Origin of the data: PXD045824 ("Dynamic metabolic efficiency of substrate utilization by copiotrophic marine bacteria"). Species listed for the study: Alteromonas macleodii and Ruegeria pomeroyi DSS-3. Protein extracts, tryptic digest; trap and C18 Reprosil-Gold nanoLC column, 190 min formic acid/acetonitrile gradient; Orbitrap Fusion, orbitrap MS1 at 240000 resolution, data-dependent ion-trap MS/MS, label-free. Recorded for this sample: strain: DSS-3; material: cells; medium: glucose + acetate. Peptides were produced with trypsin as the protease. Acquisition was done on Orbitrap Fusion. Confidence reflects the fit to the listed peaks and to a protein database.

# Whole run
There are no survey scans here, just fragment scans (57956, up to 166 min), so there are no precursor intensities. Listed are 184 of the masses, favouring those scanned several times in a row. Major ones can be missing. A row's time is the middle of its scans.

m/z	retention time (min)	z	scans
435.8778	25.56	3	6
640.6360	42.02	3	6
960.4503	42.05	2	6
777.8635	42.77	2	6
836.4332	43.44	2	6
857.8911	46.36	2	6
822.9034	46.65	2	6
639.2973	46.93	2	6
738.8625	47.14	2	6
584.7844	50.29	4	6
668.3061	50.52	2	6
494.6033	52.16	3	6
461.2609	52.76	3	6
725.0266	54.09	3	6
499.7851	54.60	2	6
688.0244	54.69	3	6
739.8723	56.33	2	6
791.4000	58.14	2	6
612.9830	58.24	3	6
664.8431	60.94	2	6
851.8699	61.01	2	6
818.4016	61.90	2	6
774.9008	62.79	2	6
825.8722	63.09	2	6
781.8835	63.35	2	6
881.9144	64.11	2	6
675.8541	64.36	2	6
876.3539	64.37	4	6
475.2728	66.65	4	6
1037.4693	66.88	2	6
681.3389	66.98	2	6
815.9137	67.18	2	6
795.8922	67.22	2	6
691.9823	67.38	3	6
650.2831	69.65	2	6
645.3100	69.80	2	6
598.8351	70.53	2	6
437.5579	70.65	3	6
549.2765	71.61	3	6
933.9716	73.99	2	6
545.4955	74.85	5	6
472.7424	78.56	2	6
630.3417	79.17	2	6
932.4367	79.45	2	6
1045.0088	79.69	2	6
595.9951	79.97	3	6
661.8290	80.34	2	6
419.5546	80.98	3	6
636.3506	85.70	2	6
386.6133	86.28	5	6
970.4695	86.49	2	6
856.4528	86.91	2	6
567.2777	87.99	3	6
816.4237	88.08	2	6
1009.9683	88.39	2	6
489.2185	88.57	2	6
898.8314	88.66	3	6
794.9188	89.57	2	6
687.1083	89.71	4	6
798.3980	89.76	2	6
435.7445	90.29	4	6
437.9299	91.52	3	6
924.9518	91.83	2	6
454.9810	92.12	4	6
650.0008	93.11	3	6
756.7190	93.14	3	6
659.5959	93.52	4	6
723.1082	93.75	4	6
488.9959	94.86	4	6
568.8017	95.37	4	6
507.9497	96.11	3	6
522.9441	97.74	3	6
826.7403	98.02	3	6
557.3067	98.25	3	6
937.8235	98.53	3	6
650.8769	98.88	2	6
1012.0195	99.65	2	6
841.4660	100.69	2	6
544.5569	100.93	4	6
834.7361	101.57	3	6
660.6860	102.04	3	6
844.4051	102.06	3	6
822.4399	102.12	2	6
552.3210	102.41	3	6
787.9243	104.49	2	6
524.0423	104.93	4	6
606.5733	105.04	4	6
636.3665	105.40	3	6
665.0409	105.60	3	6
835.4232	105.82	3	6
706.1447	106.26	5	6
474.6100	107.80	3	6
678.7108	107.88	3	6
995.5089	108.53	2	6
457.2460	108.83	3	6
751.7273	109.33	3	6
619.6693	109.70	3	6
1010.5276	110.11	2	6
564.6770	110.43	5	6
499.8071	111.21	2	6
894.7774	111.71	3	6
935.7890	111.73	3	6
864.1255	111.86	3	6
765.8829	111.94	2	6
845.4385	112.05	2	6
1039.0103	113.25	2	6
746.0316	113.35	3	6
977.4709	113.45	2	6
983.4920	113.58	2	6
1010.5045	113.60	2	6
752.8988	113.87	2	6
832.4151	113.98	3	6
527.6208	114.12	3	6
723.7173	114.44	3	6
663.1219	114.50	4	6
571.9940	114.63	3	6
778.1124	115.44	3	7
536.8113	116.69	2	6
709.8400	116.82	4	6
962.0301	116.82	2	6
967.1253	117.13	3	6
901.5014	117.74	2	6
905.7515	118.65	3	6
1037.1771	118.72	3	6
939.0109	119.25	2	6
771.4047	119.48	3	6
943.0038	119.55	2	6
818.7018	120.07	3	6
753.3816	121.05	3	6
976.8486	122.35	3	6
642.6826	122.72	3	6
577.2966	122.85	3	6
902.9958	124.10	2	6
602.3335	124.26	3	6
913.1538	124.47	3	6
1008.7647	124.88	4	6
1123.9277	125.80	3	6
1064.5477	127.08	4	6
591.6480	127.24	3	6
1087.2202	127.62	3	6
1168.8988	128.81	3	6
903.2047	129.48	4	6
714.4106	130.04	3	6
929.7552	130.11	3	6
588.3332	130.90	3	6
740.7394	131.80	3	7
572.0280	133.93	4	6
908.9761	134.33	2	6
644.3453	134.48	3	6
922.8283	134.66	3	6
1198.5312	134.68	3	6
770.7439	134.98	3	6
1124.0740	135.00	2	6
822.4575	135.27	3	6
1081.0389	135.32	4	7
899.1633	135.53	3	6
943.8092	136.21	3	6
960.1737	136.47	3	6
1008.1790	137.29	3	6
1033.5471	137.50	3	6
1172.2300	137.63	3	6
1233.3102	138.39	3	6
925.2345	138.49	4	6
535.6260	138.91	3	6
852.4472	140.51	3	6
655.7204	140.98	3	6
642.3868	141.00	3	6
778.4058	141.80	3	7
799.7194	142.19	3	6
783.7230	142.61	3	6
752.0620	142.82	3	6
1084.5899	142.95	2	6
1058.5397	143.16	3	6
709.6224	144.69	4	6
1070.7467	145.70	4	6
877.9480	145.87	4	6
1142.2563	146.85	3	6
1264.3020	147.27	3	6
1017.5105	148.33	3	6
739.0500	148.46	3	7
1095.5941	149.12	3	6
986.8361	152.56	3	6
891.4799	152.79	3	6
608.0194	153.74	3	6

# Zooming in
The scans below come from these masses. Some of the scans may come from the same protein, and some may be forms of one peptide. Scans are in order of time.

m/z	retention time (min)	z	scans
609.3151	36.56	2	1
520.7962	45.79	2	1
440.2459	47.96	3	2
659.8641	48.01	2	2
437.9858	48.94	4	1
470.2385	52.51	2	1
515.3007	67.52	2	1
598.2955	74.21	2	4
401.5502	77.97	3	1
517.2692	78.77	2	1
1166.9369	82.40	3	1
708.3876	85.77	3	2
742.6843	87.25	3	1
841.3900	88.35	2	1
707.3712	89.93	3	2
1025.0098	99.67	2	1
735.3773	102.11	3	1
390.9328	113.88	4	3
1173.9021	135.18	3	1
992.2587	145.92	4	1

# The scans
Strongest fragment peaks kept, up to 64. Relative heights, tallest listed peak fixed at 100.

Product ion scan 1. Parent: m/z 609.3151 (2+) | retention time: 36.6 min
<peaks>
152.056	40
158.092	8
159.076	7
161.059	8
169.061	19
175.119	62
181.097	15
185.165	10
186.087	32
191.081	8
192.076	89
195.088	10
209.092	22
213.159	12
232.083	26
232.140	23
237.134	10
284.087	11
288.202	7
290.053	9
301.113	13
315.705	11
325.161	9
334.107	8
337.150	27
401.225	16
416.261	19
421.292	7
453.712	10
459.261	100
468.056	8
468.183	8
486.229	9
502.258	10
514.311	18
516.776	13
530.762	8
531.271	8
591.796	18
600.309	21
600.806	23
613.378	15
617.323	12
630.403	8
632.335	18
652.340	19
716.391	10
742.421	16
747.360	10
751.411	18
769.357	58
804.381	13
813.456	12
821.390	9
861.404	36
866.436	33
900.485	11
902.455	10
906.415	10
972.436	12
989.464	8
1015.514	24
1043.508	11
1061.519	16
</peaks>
Fragment assignments:
m/z 158.092: a2
m/z 169.061: b2-NH3
m/z 175.119: y1
m/z 186.087: b2
m/z 284.087: b3-NH3
m/z 301.113: b3
m/z 315.705: y5(2+)
m/z 401.225: y3-NH3
m/z 459.261: y8(2+)
m/z 514.311: y4-NH3
m/z 516.776: y9(2+)
m/z 600.309: precursor-H2O(2+)
m/z 600.806: precursor-NH3(2+)
m/z 613.378: y5-NH3
m/z 630.403: y5
m/z 742.421: y6-NH3
m/z 813.456: y7-NH3
m/z 900.485: y8-NH3
m/z 1015.514: y9-NH3
m/z 1043.508: b10
Top hit: GQDSAEVISRR
How sure: 0.90
Close rivals: -
Probably mixed in: SAGHDVTVYNR [z=2] - b2 159.076, b5 468.183, y5 652.340, y6 751.411, y7 866.436

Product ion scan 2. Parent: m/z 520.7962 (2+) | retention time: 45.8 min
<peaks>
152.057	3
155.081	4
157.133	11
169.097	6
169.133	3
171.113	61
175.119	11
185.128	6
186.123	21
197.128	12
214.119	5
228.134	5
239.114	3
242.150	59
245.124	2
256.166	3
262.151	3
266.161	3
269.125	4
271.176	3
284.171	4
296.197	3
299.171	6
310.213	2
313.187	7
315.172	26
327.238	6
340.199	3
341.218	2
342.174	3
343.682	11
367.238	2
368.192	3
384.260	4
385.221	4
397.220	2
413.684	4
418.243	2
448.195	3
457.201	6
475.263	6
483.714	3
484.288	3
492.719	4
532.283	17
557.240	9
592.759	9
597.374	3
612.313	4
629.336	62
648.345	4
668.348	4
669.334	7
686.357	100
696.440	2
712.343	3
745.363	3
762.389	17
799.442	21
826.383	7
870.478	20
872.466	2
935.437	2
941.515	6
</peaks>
Fragment assignments:
m/z 155.081: GP internal
m/z 157.133: AL-CO internal
m/z 171.113: b2
m/z 175.119: y1
m/z 185.128: AL internal
m/z 214.119: GGV internal
m/z 242.150: b3
m/z 245.124: y2-NH3
m/z 256.166: AAL internal
m/z 262.151: y2
m/z 269.125: GPGG internal
m/z 313.187: AALG internal
m/z 315.172: y7(2+)
m/z 343.682: y8(2+)
m/z 368.192: PGGGV internal
m/z 418.243: y4
m/z 475.263: y5
m/z 532.283: y6
m/z 612.313: y7-NH3
m/z 629.336: y7
m/z 668.348: y8-H2O
m/z 669.334: y8-NH3
m/z 686.357: y8
m/z 799.442: y9
m/z 870.478: y10
m/z 941.515: y11
Top hit: VAALGPGGGVSR
How sure: 0.99
Close rivals: -

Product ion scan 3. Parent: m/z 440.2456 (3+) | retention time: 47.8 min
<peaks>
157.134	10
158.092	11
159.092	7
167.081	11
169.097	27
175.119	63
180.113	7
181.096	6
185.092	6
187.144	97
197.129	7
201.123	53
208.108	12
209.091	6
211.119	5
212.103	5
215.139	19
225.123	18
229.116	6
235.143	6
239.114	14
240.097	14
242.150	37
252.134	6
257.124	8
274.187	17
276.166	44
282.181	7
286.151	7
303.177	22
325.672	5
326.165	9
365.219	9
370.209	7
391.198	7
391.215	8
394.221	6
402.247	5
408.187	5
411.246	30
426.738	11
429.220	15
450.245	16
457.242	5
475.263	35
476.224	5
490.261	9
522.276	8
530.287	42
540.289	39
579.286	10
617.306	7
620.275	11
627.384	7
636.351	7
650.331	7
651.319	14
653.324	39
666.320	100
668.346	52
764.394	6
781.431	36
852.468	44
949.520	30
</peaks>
Fragment assignments:
m/z 158.092: y1-NH3
m/z 169.097: PA internal
m/z 175.119: y1
m/z 225.123: b2-NH3
m/z 242.150: b2
m/z 257.124: QQ internal
m/z 274.187: y2
m/z 282.181: PAL internal
m/z 325.672: y5-H2O(2+)
m/z 326.165: y5-NH3(2+)
m/z 370.209: b3
m/z 391.215: y6(2+)
m/z 394.221: y3-NH3
m/z 411.246: y3
m/z 426.738: y7(2+)
m/z 475.263: y8(2+)
m/z 522.276: y4-H2O
m/z 530.287: y9-H2O(2+)
m/z 540.289: y4
m/z 650.331: y5-H2O
m/z 651.319: y5-NH3
m/z 668.346: y5
m/z 781.431: y6
m/z 852.468: y7
m/z 949.520: y8
Top hit: IQQPALQEHVR
How sure: 0.99
Close rivals: -

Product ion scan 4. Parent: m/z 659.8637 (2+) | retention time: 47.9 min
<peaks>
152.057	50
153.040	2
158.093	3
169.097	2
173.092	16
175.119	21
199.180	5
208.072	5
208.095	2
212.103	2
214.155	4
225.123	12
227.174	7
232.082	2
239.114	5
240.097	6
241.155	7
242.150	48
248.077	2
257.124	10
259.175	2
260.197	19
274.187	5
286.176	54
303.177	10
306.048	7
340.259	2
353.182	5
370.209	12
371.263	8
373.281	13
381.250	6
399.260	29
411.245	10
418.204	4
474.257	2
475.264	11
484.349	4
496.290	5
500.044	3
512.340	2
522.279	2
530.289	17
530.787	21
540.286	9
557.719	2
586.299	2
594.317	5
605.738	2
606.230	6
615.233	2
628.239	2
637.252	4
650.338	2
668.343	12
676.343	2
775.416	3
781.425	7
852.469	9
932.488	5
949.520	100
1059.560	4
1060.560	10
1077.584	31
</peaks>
The same neutral mass as scan 3, in a different charge state and at about the same time. Recurring here: that scan's y2, y3, y4, y5, y6, y7, y8 and y8(2+).
Fragment assignments:
m/z 158.093: y1-NH3
m/z 169.097: PA internal
m/z 175.119: y1
m/z 214.155: a2
m/z 225.123: b2-NH3
m/z 242.150: b2
m/z 257.124: QQ internal
m/z 274.187: y2
m/z 353.182: b3-NH3
m/z 370.209: b3
m/z 411.245: y3
m/z 475.264: y8(2+)
m/z 522.279: y4-H2O
m/z 530.289: y9-H2O(2+)
m/z 530.787: y9-NH3(2+)
m/z 540.286: y4
m/z 594.317: y10-H2O(2+)
m/z 650.338: y5-H2O
m/z 668.343: y5
m/z 676.343: PALQEH internal
m/z 781.425: y6
m/z 852.469: y7
m/z 932.488: y8-NH3
m/z 949.520: y8
m/z 1059.560: y9-H2O
m/z 1060.560: y9-NH3
m/z 1077.584: y9
Top hit: IQQPALQEHVR
How sure: 0.99
Close rivals: -

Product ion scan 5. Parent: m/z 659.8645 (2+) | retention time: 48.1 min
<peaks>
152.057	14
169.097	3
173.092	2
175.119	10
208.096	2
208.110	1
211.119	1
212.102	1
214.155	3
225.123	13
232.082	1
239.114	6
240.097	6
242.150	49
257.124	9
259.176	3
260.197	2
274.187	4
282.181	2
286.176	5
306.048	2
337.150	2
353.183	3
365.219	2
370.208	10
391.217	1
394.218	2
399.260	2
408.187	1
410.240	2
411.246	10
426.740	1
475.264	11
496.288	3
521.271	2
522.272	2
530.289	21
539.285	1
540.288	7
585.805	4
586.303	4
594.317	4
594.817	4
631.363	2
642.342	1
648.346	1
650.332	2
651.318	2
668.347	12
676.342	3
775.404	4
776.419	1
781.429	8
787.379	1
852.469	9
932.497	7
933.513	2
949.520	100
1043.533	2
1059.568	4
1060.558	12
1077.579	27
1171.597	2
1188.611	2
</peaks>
Same neutral mass as scan 3, in a different charge state and at about the same time. Recurring here: that scan's y4, y5, y6, y6(2+), y7, y7(2+), y8 and y8(2+).
Fragment assignments:
m/z 169.097: PA internal
m/z 175.119: y1
m/z 214.155: a2
m/z 225.123: b2-NH3
m/z 242.150: b2
m/z 257.124: QQ internal
m/z 274.187: y2
m/z 282.181: PAL internal
m/z 353.183: b3-NH3
m/z 370.208: b3
m/z 391.217: y6(2+)
m/z 394.218: y3-NH3
m/z 410.240: QPAL internal
m/z 411.246: y3
m/z 426.740: y7(2+)
m/z 475.264: y8(2+)
m/z 521.271: b5-NH3
m/z 522.272: y4-H2O
m/z 530.289: y9-H2O(2+)
m/z 539.285: PALQE internal
m/z 540.288: y4
m/z 594.317: y10-H2O(2+)
m/z 594.817: y10-H2O(2+) isotope
m/z 650.332: y5-H2O
m/z 651.318: y5-NH3
m/z 668.347: y5
m/z 676.342: PALQEH internal
m/z 781.429: y6
m/z 852.469: y7
m/z 932.497: y8-NH3
m/z 949.520: y8
m/z 1059.568: y9-H2O
m/z 1060.558: y9-NH3
m/z 1077.579: y9
m/z 1188.611: y10-NH3
Top hit: IQQPALQEHVR
How sure: 0.99
Close rivals: -

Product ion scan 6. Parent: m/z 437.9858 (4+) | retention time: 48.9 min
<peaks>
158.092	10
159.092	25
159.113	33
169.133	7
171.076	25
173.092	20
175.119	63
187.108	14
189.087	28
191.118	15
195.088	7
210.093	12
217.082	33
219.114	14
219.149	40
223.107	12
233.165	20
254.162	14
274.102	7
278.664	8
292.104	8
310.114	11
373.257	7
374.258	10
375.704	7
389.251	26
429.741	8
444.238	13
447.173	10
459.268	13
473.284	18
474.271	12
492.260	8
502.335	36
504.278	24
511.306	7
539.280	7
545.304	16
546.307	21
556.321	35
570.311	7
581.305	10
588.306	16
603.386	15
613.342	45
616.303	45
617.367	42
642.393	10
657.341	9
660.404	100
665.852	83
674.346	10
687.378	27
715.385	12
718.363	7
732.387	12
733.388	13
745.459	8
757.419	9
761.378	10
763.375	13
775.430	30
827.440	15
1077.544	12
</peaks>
Fragment assignments:
m/z 158.092: y1-NH3
m/z 173.092: b2
m/z 175.119: y1
m/z 278.664: y5(2+)
m/z 375.704: y7(2+)
m/z 444.238: y12(3+)
m/z 459.268: y4
m/z 539.280: y10(2+)
m/z 556.321: y5
m/z 581.305: PRPTE internal
m/z 588.306: b11-H2O(2+)
m/z 613.342: y6
m/z 657.341: y12-NH3(2+)
m/z 665.852: y12(2+)
m/z 674.346: b13(2+)
m/z 715.385: y13(2+)
m/z 718.363: PRPTEH internal
m/z 1077.544: y10
Top hit: TAFVPRPTEHGPGQVR
How sure: 0.99
Close rivals: -

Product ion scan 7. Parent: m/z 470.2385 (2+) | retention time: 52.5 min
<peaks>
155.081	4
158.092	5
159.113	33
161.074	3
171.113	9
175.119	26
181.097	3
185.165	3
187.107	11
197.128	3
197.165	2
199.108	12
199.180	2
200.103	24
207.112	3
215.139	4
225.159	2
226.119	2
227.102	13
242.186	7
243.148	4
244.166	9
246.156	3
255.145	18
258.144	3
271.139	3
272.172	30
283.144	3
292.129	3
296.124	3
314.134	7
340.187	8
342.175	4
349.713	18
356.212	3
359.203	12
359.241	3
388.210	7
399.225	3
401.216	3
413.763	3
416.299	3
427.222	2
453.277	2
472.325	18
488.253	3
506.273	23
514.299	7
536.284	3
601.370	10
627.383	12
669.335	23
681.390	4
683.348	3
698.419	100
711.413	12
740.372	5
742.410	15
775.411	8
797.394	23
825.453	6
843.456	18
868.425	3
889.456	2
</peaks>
Fragment assignments:
m/z 158.092: y1-NH3
m/z 175.119: y1
m/z 200.103: b3
m/z 255.145: y2-NH3
m/z 271.139: b4
m/z 272.172: y2
m/z 292.129: GAY internal
m/z 342.175: y3-NH3
m/z 359.203: y3
m/z 506.273: y4
m/z 669.335: y5
m/z 740.372: y6
m/z 797.394: y7
m/z 868.425: y8
Top hit: AAGAYFSPR
How sure: 0.99
Close rivals: -
Probably mixed in: LKPELLAR [z=2] - b2 242.186, y2 246.156, y3 359.241, y4 472.325, y5 601.370, y6 698.419

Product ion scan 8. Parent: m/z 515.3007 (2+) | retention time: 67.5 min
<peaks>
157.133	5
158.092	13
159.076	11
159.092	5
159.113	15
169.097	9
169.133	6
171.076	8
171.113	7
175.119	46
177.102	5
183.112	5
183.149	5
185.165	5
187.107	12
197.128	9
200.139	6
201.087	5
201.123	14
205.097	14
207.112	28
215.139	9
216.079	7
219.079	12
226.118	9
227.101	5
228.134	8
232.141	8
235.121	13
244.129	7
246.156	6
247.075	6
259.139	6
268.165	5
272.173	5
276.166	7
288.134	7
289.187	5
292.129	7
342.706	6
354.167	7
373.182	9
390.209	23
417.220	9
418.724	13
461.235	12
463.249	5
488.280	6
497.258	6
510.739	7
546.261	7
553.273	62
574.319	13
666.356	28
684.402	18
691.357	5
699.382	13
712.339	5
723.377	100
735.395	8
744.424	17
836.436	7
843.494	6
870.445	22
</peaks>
Fragment assignments:
m/z 159.113: a2
m/z 169.097: b2-H2O
m/z 187.107: b2
m/z 200.139: y2-H2O
m/z 201.123: y2-NH3
m/z 268.165: b3-H2O
m/z 289.187: y3
m/z 461.235: y5
m/z 574.319: y6
m/z 744.424: y8
m/z 843.494: y9
Top hit: VSVGIIGDAAK
How sure: 0.90
Close rivals: -

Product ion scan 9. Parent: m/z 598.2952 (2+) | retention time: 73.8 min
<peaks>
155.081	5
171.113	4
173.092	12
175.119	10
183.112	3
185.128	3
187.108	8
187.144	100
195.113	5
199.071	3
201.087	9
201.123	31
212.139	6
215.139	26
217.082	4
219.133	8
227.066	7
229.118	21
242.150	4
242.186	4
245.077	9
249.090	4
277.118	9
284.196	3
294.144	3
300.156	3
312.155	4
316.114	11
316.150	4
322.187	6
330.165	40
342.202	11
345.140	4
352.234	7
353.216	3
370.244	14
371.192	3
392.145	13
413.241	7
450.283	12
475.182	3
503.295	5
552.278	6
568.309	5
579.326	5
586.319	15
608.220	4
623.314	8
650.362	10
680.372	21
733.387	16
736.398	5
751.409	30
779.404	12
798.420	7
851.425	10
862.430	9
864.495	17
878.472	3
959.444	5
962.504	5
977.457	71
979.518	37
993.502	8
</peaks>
Fragment assignments:
m/z 201.123: y2-H2O
m/z 219.133: y2
m/z 242.186: b2
m/z 316.150: y3-H2O
m/z 345.140: QSE internal
m/z 352.234: b3-H2O
m/z 353.216: b3-NH3
m/z 370.244: b3
m/z 392.145: FED internal
m/z 568.309: b5-H2O
m/z 586.319: b5
m/z 733.387: b6
m/z 862.430: b7
m/z 959.444: b8-H2O
m/z 977.457: b8
Top hit: KLQSEFEDLS
How sure: 0.99
Close rivals: -
Probably mixed in: AEDVEFSLQR [z=2] - y1 175.119, b2 201.087, b3 316.114, y4 503.295, y5 650.362, y6 779.404, y7 878.472, y8 993.502

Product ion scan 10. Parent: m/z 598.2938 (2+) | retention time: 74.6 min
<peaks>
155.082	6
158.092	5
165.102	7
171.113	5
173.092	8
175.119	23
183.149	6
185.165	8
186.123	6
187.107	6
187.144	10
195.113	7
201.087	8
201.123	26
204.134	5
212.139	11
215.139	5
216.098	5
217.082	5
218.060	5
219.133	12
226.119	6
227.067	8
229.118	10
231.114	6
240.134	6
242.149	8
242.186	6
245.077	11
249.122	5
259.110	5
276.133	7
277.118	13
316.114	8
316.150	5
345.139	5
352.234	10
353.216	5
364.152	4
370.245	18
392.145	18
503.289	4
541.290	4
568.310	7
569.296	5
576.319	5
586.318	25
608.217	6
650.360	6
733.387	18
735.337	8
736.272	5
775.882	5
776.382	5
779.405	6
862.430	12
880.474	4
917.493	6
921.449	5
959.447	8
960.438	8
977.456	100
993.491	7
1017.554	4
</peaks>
Same precursor as scan 9. Recurring here: scan 9's b2, b3, b5, b6, b7, b8 and y2.
Fragment assignments:
m/z 201.123: y2-H2O
m/z 216.098: QS internal
m/z 217.082: SE internal
m/z 219.133: y2
m/z 227.067: ED-H2O internal
m/z 229.118: DL internal
m/z 242.149: LQ internal
m/z 242.186: b2
m/z 245.077: ED internal
m/z 249.122: EF-CO internal
m/z 277.118: EF internal
m/z 316.150: y3-H2O
m/z 345.139: QSE internal
m/z 352.234: b3-H2O
m/z 353.216: b3-NH3
m/z 364.152: SEF internal
m/z 370.245: b3
m/z 392.145: FED internal
m/z 568.310: b5-H2O
m/z 569.296: b5-NH3
m/z 586.318: b5
m/z 733.387: b6
m/z 862.430: b7
m/z 959.447: b8-H2O
m/z 960.438: b8-NH3
m/z 977.456: b8
Top hit: KLQSEFEDLS
How sure: 0.99
Close rivals: -

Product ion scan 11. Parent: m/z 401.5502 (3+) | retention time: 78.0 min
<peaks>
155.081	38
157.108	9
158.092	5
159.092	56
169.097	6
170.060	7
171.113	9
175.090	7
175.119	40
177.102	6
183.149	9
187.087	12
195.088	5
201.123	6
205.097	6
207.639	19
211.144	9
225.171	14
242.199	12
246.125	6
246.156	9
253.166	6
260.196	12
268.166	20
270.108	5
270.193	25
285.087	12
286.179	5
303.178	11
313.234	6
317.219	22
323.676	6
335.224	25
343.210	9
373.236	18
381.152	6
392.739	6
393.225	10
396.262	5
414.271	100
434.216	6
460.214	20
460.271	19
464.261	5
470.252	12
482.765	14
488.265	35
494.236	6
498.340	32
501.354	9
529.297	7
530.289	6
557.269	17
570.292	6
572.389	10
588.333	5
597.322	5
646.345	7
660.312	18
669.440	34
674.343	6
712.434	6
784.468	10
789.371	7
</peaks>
Fragment assignments:
m/z 159.092: imm W
m/z 207.639: y4(2+)
m/z 242.199: a2
m/z 253.166: b2-NH3
m/z 260.196: y2
m/z 268.166: PGL internal
m/z 270.108: DPG internal
m/z 270.193: b2
m/z 317.219: y3
m/z 373.236: a3
m/z 396.262: y4-H2O
m/z 414.271: y4
m/z 460.271: a4
m/z 470.252: b4-H2O
m/z 488.265: b4
m/z 529.297: y5
m/z 646.345: a5
m/z 674.343: b5
m/z 789.371: b6
Top hit: RLMSWDPGLK
How sure: 0.95
Close rivals: -
Probably mixed in: FGVIDPAKVVR [z=3] - y1 175.119, b2 205.097, y4 501.354, y5 572.389, y6 669.440, y7 784.468

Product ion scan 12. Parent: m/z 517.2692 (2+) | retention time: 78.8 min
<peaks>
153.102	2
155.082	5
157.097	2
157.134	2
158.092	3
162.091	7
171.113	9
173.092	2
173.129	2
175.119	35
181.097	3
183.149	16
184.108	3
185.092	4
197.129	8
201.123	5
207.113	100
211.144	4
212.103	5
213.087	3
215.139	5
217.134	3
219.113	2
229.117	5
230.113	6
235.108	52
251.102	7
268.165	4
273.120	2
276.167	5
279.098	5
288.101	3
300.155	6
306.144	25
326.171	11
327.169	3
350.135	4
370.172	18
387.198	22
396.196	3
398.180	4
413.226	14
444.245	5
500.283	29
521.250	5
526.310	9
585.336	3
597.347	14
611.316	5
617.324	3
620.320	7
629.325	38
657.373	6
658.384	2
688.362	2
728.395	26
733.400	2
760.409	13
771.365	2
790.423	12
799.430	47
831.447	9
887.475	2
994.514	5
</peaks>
Fragment assignments:
m/z 158.092: y1-NH3
m/z 171.113: AV internal
m/z 175.119: y1
m/z 183.149: IP-CO internal
m/z 185.092: PD-CO internal
m/z 201.123: VE-CO internal
m/z 207.113: a2
m/z 211.144: IP internal
m/z 213.087: PD internal
m/z 219.113: FA internal
m/z 229.117: VE internal
m/z 235.108: b2
m/z 273.120: y2-NH3
m/z 300.155: AVE internal
m/z 306.144: b3
m/z 326.171: IPD internal
m/z 370.172: y3-NH3
m/z 387.198: y3
m/z 500.283: y4
m/z 611.316: y5-H2O
m/z 629.325: y5
m/z 728.395: y6
m/z 799.430: y7
Top hit: SFAVEIPDR
How sure: 0.99
Close rivals: -
Probably mixed in: GATPIDYAYAIHTR [z=3] - b3 230.113, y2 276.167, b4 327.169, y3 413.226, y4 526.310, y5 597.347, y6 760.409, y7 831.447, y8 994.514

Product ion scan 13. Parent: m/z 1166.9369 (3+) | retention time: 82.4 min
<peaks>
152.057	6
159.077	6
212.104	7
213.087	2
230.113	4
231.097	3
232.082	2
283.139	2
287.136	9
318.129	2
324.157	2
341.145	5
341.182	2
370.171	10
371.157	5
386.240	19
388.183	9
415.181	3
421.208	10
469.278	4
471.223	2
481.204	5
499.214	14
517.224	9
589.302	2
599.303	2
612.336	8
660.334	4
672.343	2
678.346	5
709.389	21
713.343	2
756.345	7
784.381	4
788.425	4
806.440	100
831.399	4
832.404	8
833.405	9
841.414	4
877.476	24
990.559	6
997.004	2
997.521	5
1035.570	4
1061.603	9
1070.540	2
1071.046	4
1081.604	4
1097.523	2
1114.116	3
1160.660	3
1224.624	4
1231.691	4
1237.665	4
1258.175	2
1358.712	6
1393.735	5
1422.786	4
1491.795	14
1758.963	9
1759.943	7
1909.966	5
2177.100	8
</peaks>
Fragment assignments:
m/z 159.077: b2
m/z 212.104: QT-H2O internal
m/z 213.087: TE-H2O internal
m/z 230.113: QT internal
m/z 231.097: TE internal
m/z 287.136: b3
m/z 318.129: TSE internal
m/z 324.157: PPE internal
m/z 341.182: APTA internal
m/z 370.171: b4-H2O
m/z 371.157: b4-NH3
m/z 386.240: y4
m/z 388.183: b4
m/z 415.181: PTSE internal
m/z 421.208: PPPE internal
m/z 469.278: PTAAK internal
m/z 499.214: b5-H2O
m/z 517.224: b5
m/z 589.302: PPPEPA internal
m/z 599.303: PTSEIA internal
m/z 612.336: y6
m/z 709.389: y7
m/z 713.343: b7
m/z 784.381: b8
m/z 788.425: y8-H2O
m/z 806.440: y8
m/z 841.414: b9
m/z 877.476: y9
m/z 990.559: y10
m/z 1061.603: y11
m/z 1114.116: y23(2+)
m/z 1160.660: y12
m/z 1231.691: y13
m/z 1393.735: y30(2+)
m/z 1491.795: y32(2+)
m/z 1758.963: y18
Top hit: SAQTEPVAGGSSEAPTAAKPTSEIAVAIAPPPEPAAK
How sure: 0.99
Close rivals: -

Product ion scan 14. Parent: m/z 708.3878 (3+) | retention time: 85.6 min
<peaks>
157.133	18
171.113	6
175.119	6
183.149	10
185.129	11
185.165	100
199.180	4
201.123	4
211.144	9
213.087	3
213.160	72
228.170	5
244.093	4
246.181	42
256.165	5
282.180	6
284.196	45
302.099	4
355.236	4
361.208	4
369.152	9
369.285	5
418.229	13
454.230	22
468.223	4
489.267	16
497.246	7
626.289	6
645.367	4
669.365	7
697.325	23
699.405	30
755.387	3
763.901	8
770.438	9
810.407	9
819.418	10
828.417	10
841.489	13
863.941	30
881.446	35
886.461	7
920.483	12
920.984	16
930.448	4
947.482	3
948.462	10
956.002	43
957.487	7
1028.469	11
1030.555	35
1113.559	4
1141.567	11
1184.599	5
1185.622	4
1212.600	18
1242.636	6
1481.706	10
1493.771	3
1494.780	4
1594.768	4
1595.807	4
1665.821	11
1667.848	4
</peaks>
Fragment assignments:
m/z 157.133: AI-CO internal
m/z 171.113: VA internal
m/z 183.149: PL-CO internal
m/z 185.129: AI internal
m/z 185.165: a2
m/z 211.144: PL internal
m/z 213.087: PD internal
m/z 213.160: b2
m/z 228.170: y2-H2O
m/z 244.093: AGD internal
m/z 246.181: y2
m/z 256.165: AIA internal
m/z 282.180: APL internal
m/z 284.196: b3
m/z 355.236: VAIA internal
m/z 361.208: y3
m/z 418.229: y4
m/z 454.230: PLAGD internal
m/z 489.267: y5
m/z 497.246: QRPD internal
m/z 699.405: y7
m/z 755.387: y14-NH3(2+)
m/z 763.901: y14(2+)
m/z 770.438: y8
m/z 819.418: y15-H2O(2+)
m/z 828.417: y15(2+)
m/z 863.941: y16(2+)
m/z 920.483: y17(2+)
m/z 920.984: y17(2+) isotope
m/z 947.482: y18-NH3(2+)
m/z 956.002: y18(2+)
m/z 1030.555: y10
m/z 1242.636: y12
Top hit: LVAIAEQRPDPYAPLAGDVK
How sure: 0.99
Close rivals: -

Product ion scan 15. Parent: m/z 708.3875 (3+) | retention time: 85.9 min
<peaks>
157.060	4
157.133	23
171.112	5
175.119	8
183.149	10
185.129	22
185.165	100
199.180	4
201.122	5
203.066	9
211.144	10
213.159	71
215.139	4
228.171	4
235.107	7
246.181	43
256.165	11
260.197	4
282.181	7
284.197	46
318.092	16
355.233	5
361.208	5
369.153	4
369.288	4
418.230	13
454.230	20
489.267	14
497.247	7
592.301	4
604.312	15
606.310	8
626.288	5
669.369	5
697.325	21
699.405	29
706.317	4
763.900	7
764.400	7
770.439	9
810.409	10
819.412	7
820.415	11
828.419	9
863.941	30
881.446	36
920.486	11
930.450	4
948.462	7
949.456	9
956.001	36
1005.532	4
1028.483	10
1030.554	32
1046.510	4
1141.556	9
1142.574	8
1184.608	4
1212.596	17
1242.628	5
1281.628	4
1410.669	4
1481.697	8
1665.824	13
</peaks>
Same precursor as scan 14 and at about the same time. Shared peaks include that scan's y8, y10, y12, y14(2+), y15(2+), y16(2+), y17(2+) and y18(2+).
Fragment assignments:
m/z 157.133: AI-CO internal
m/z 171.112: VA internal
m/z 183.149: PL-CO internal
m/z 185.129: AI internal
m/z 185.165: a2
m/z 211.144: PL internal
m/z 213.159: b2
m/z 228.171: y2-H2O
m/z 235.107: YA internal
m/z 246.181: y2
m/z 256.165: AIA internal
m/z 282.181: APL internal
m/z 284.197: b3
m/z 355.233: VAIA internal
m/z 361.208: y3
m/z 418.230: y4
m/z 454.230: PLAGD internal
m/z 489.267: y5
m/z 497.247: QRPD internal
m/z 699.405: y7
m/z 763.900: y14(2+)
m/z 764.400: y14(2+) isotope
m/z 770.439: y8
m/z 819.412: y15-H2O(2+)
m/z 828.419: y15(2+)
m/z 863.941: y16(2+)
m/z 920.486: y17(2+)
m/z 956.001: y18(2+)
m/z 1005.532: y19(2+)
m/z 1030.554: y10
m/z 1242.628: y12
Top hit: LVAIAEQRPDPYAPLAGDVK
How sure: 0.99
Close rivals: -

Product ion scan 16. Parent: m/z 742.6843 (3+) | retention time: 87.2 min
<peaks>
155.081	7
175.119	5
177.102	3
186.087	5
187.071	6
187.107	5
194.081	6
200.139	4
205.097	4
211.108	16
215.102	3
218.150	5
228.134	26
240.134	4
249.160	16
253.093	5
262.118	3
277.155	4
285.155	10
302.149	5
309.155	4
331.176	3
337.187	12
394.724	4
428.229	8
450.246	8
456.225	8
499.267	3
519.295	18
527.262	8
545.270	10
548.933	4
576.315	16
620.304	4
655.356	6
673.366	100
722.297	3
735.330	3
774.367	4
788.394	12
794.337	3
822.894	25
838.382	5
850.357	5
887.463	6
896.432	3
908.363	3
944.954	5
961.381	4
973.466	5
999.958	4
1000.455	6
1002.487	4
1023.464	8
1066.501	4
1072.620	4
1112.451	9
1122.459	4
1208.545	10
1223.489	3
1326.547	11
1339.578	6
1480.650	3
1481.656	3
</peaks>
Fragment assignments:
m/z 155.081: PG internal
m/z 177.102: GF-CO internal
m/z 186.087: QG internal
m/z 187.071: GE internal
m/z 187.107: DV-CO internal
m/z 200.139: a2
m/z 205.097: GF internal
m/z 211.108: b2-NH3
m/z 215.102: DV internal
m/z 218.150: y2
m/z 228.134: b2
m/z 262.118: GFG internal
m/z 285.155: b3
m/z 302.149: PGF internal
m/z 309.155: PGPG internal
m/z 337.187: y7(2+)
m/z 456.225: PGPGF internal
m/z 519.295: y5
m/z 527.262: PGPGFA internal
m/z 576.315: y6
m/z 673.366: y7
m/z 788.394: y8
m/z 887.463: y9
m/z 999.958: y19(2+)
m/z 1000.455: y19(2+) isotope
m/z 1002.487: y10
m/z 1339.578: b12
m/z 1480.650: y14
m/z 1481.656: y14 isotope
Top hit: VQGFGEKTDDFDVDPGPGFAK
How sure: 0.99
Close rivals: -

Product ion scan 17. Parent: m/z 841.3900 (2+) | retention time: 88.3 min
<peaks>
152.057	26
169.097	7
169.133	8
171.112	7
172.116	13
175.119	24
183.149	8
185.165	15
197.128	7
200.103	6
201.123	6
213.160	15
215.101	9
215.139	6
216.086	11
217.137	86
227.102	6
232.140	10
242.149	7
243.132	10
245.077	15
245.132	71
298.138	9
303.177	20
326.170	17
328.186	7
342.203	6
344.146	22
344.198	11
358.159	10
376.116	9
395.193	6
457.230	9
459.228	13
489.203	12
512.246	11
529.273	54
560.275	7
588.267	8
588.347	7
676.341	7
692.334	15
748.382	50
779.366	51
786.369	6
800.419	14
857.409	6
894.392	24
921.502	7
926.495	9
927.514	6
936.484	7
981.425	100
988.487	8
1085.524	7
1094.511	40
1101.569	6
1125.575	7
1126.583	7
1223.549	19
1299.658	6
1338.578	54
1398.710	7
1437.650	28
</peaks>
Fragment assignments:
m/z 175.119: y1
m/z 185.165: LV-CO internal
m/z 201.123: IS internal
m/z 213.160: LV internal
m/z 215.101: VD internal
m/z 215.139: EI-CO internal
m/z 217.137: a2
m/z 227.102: PE internal
m/z 232.140: y2
m/z 243.132: EI internal
m/z 245.077: DE internal
m/z 245.132: b2
m/z 298.138: PEA internal
m/z 303.177: y3
m/z 328.186: LVD internal
m/z 344.146: VDE internal
m/z 344.198: b3
m/z 358.159: DEI internal
m/z 457.230: LVDE internal
m/z 459.228: b4
m/z 512.246: y5-NH3
m/z 529.273: y5
m/z 560.275: a5
m/z 588.267: b5
m/z 692.334: y6
m/z 779.366: y7
m/z 894.392: y8
m/z 981.425: y9
m/z 1094.511: y10
m/z 1223.549: y11
m/z 1338.578: y12
m/z 1437.650: y13
Top hit: MLVDEISDSYPEAGR
How sure: 0.99
Close rivals: -

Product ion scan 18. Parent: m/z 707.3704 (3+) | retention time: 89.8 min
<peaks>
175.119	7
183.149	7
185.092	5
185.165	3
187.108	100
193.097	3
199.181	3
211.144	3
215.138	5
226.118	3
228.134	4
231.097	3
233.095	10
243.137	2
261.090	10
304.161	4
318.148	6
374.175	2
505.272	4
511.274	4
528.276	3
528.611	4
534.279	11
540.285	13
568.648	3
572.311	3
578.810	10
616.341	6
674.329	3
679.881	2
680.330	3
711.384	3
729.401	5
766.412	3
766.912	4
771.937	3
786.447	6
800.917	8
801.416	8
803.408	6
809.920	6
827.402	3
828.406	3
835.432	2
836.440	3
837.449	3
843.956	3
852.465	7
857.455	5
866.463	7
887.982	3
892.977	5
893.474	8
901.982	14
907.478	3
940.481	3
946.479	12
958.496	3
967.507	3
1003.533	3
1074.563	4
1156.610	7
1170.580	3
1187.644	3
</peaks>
Fragment assignments: none made
Top hit: none found

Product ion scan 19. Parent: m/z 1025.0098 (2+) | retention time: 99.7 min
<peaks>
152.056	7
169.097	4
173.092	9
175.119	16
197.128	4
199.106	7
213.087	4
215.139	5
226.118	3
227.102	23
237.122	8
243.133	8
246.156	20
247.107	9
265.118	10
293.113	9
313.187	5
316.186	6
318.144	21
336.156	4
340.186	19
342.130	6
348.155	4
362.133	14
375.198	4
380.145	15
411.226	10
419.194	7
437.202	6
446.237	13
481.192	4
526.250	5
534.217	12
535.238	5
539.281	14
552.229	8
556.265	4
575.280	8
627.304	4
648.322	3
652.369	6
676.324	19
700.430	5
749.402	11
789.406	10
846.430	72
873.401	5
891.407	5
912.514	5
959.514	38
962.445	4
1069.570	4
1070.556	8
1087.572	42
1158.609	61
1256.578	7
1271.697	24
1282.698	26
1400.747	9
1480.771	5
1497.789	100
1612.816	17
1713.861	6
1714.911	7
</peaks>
Fragment assignments:
m/z 173.092: b2
m/z 175.119: y1
m/z 197.128: LT-H2O internal
m/z 199.106: PE-CO internal
m/z 213.087: DP internal
m/z 215.139: LT internal
m/z 227.102: PE internal
m/z 237.122: TY-CO internal
m/z 243.133: EL internal
m/z 246.156: y2
m/z 247.107: TY-H2O internal
m/z 265.118: TY internal
m/z 313.187: LAQ internal
m/z 318.144: b3-H2O
m/z 336.156: b3
m/z 340.186: PEL internal
m/z 342.130: DPE internal
m/z 362.133: YTD-H2O internal
m/z 375.198: y3
m/z 380.145: YTD internal
m/z 411.226: PELA internal
m/z 419.194: b4-H2O
m/z 437.202: b4
m/z 446.237: y4
m/z 481.192: TYTD internal
m/z 534.217: b5-H2O
m/z 539.281: PELAQ internal
m/z 552.229: b5
m/z 575.280: y5
m/z 652.369: PELAQI internal
m/z 676.324: y6
m/z 749.402: y14(2+)
m/z 789.406: y7
m/z 846.430: y8
m/z 873.401: b8-H2O
m/z 891.407: b8
m/z 959.514: y9
m/z 962.445: b9
m/z 1069.570: y10-H2O
m/z 1070.556: y10-NH3
m/z 1087.572: y10
m/z 1158.609: y11
m/z 1271.697: y12
m/z 1400.747: y13
m/z 1480.771: y14-NH3
m/z 1497.789: y14
m/z 1612.816: y15
m/z 1713.861: y16
Top hit: ATYTDPELAQIGLTEAEAR
How sure: 0.99
Close rivals: -

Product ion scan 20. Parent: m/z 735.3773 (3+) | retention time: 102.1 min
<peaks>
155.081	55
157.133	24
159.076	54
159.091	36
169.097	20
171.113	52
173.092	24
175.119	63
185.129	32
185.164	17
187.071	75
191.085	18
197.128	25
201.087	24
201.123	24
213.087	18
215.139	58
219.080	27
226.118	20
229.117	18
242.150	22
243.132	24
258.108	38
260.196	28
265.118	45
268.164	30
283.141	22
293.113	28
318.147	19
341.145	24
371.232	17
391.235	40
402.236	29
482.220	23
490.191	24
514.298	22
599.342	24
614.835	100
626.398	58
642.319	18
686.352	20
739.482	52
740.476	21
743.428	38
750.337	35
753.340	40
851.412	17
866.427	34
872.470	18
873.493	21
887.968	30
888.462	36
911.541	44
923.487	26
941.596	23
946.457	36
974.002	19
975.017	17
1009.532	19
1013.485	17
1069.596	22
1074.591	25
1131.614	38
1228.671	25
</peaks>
Fragment assignments:
m/z 159.076: a2
m/z 187.071: b2
m/z 258.108: b3
m/z 260.196: y2
m/z 341.145: b4-H2O
m/z 371.232: y3-H2O
m/z 743.428: y7
m/z 887.968: y16(2+)
m/z 888.462: y16(2+) isotope
m/z 923.487: y17(2+)
m/z 974.002: y18(2+)
m/z 1009.532: y19(2+)
Top hit: DAATASFDILRDGQPASVELK
How sure: 0.90
Close rivals: -
Probably mixed in: LGAPGYGDLPLQLR [z=2] - b2 171.113, y1 175.119, b3 242.150, y5 626.398, y6 739.482, y9 1074.591, y10 1131.614, y11 1228.671

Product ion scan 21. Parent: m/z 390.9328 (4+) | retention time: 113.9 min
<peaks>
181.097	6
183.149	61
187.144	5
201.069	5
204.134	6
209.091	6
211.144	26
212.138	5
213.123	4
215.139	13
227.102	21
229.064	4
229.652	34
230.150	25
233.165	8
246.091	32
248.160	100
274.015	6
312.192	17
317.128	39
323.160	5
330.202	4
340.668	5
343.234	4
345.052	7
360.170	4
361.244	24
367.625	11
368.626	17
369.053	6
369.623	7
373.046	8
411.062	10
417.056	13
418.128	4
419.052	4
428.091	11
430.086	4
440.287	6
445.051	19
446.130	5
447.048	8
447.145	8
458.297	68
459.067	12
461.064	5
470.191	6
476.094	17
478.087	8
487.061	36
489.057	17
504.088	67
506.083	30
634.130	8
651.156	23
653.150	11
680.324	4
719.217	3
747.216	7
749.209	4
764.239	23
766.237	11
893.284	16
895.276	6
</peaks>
Fragment assignments: none made
Top hit: not identified

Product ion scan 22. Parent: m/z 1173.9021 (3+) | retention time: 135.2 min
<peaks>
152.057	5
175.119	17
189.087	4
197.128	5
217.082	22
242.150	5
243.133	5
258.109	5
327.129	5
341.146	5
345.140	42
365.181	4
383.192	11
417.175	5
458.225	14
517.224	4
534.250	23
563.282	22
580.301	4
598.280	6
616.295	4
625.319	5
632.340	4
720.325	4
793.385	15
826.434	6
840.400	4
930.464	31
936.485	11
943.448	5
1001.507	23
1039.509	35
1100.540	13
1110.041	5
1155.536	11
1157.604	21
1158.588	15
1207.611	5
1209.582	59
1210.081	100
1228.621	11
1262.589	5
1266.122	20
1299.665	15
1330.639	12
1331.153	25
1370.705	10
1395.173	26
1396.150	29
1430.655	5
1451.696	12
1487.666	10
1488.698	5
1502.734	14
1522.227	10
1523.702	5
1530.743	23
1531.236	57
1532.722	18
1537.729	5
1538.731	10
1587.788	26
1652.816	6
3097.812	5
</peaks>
Fragment assignments: none made
Top hit: no confident match

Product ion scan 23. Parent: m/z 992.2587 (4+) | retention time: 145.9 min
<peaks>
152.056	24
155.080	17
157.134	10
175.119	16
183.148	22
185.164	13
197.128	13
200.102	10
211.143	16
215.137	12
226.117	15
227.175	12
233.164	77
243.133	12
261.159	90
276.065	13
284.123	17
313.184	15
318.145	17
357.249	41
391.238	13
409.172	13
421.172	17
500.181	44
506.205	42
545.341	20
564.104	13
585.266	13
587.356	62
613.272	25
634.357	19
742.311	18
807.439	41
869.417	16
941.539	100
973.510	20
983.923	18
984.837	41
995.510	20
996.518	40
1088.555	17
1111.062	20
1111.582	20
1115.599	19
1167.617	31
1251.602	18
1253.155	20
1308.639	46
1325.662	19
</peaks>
Fragment assignments: none made
Top hit: not identified

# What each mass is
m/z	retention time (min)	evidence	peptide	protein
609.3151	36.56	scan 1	GQDSAEVISRR	gmk
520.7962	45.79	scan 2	VAALGPGGGVSR	(S)-2-haloacid dehalogenase (Q5LQL5)
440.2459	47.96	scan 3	IQQPALQEHVR	gmk
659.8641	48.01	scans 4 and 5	IQQPALQEHVR	gmk
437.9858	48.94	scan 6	TAFVPRPTEHGPGQVR	(S)-2-haloacid dehalogenase (Q5LQL5)
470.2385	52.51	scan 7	AAGAYFSPR	Mercuric reductase, putative (Q5LW03)
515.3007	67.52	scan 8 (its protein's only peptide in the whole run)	VSVGIIGDAAK	xsc (rests on one peptide)
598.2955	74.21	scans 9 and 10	KLQSEFEDLS	gmk
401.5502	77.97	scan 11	RLMSWDPGLK	gmk
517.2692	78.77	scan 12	SFAVEIPDR	(S)-2-haloacid dehalogenase (Q5LQL5)
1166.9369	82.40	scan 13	SAQTEPVAGGSSEAPTAAKPTSEIAVAIAPPPEPAAK	Serine/threonine protein kinase (Q5LUJ5)
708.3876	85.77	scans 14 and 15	LVAIAEQRPDPYAPLAGDVK	Serine/threonine protein kinase (Q5LUJ5)
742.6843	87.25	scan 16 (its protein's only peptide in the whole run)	VQGFGEKTDDFDVDPGPGFAK	ABC transporter permease subunit (A0A850LC68) (rests on one peptide)
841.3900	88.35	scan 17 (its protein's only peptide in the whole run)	MLVDEISDSYPEAGR	Hydrolase, NUDIX family (Q5LUT4) (rests on one peptide)
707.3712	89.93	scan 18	unknown	-
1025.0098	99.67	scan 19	ATYTDPELAQIGLTEAEAR	Mercuric reductase, putative (Q5LW03)
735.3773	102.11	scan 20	DAATASFDILRDGQPASVELK	Serine/threonine protein kinase (Q5LUJ5)
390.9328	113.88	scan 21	unknown	-
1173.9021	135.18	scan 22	unknown	-
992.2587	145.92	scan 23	unknown	-

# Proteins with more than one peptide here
- Scans 1, 3, 4, 5, 9, 10 and 11: 4 peptides of Guanylate kinase (gmk, Q5LS25). These scans cover residues 25-34, 141-151 and 193-213 of its 213 residues.
- Scans 2, 6 and 12: 3 peptides of (S)-2-haloacid dehalogenase (SPO2473, Q5LQL5). These scans cover residues 90-98, 202-217 and 239-250 of its 253 residues.
- Scans 7 and 19: 2 peptides of Mercuric reductase, putative (SPO0540, Q5LW03). These scans cover residues 341-359 and 445-453 of its 472 residues.
- Scans 13, 14, 15 and 20: 3 peptides of Serine/threonine protein kinase (SPO1059, Q5LUJ5). These scans cover residues 254-273, 376-412 and 678-698 of its 703 residues.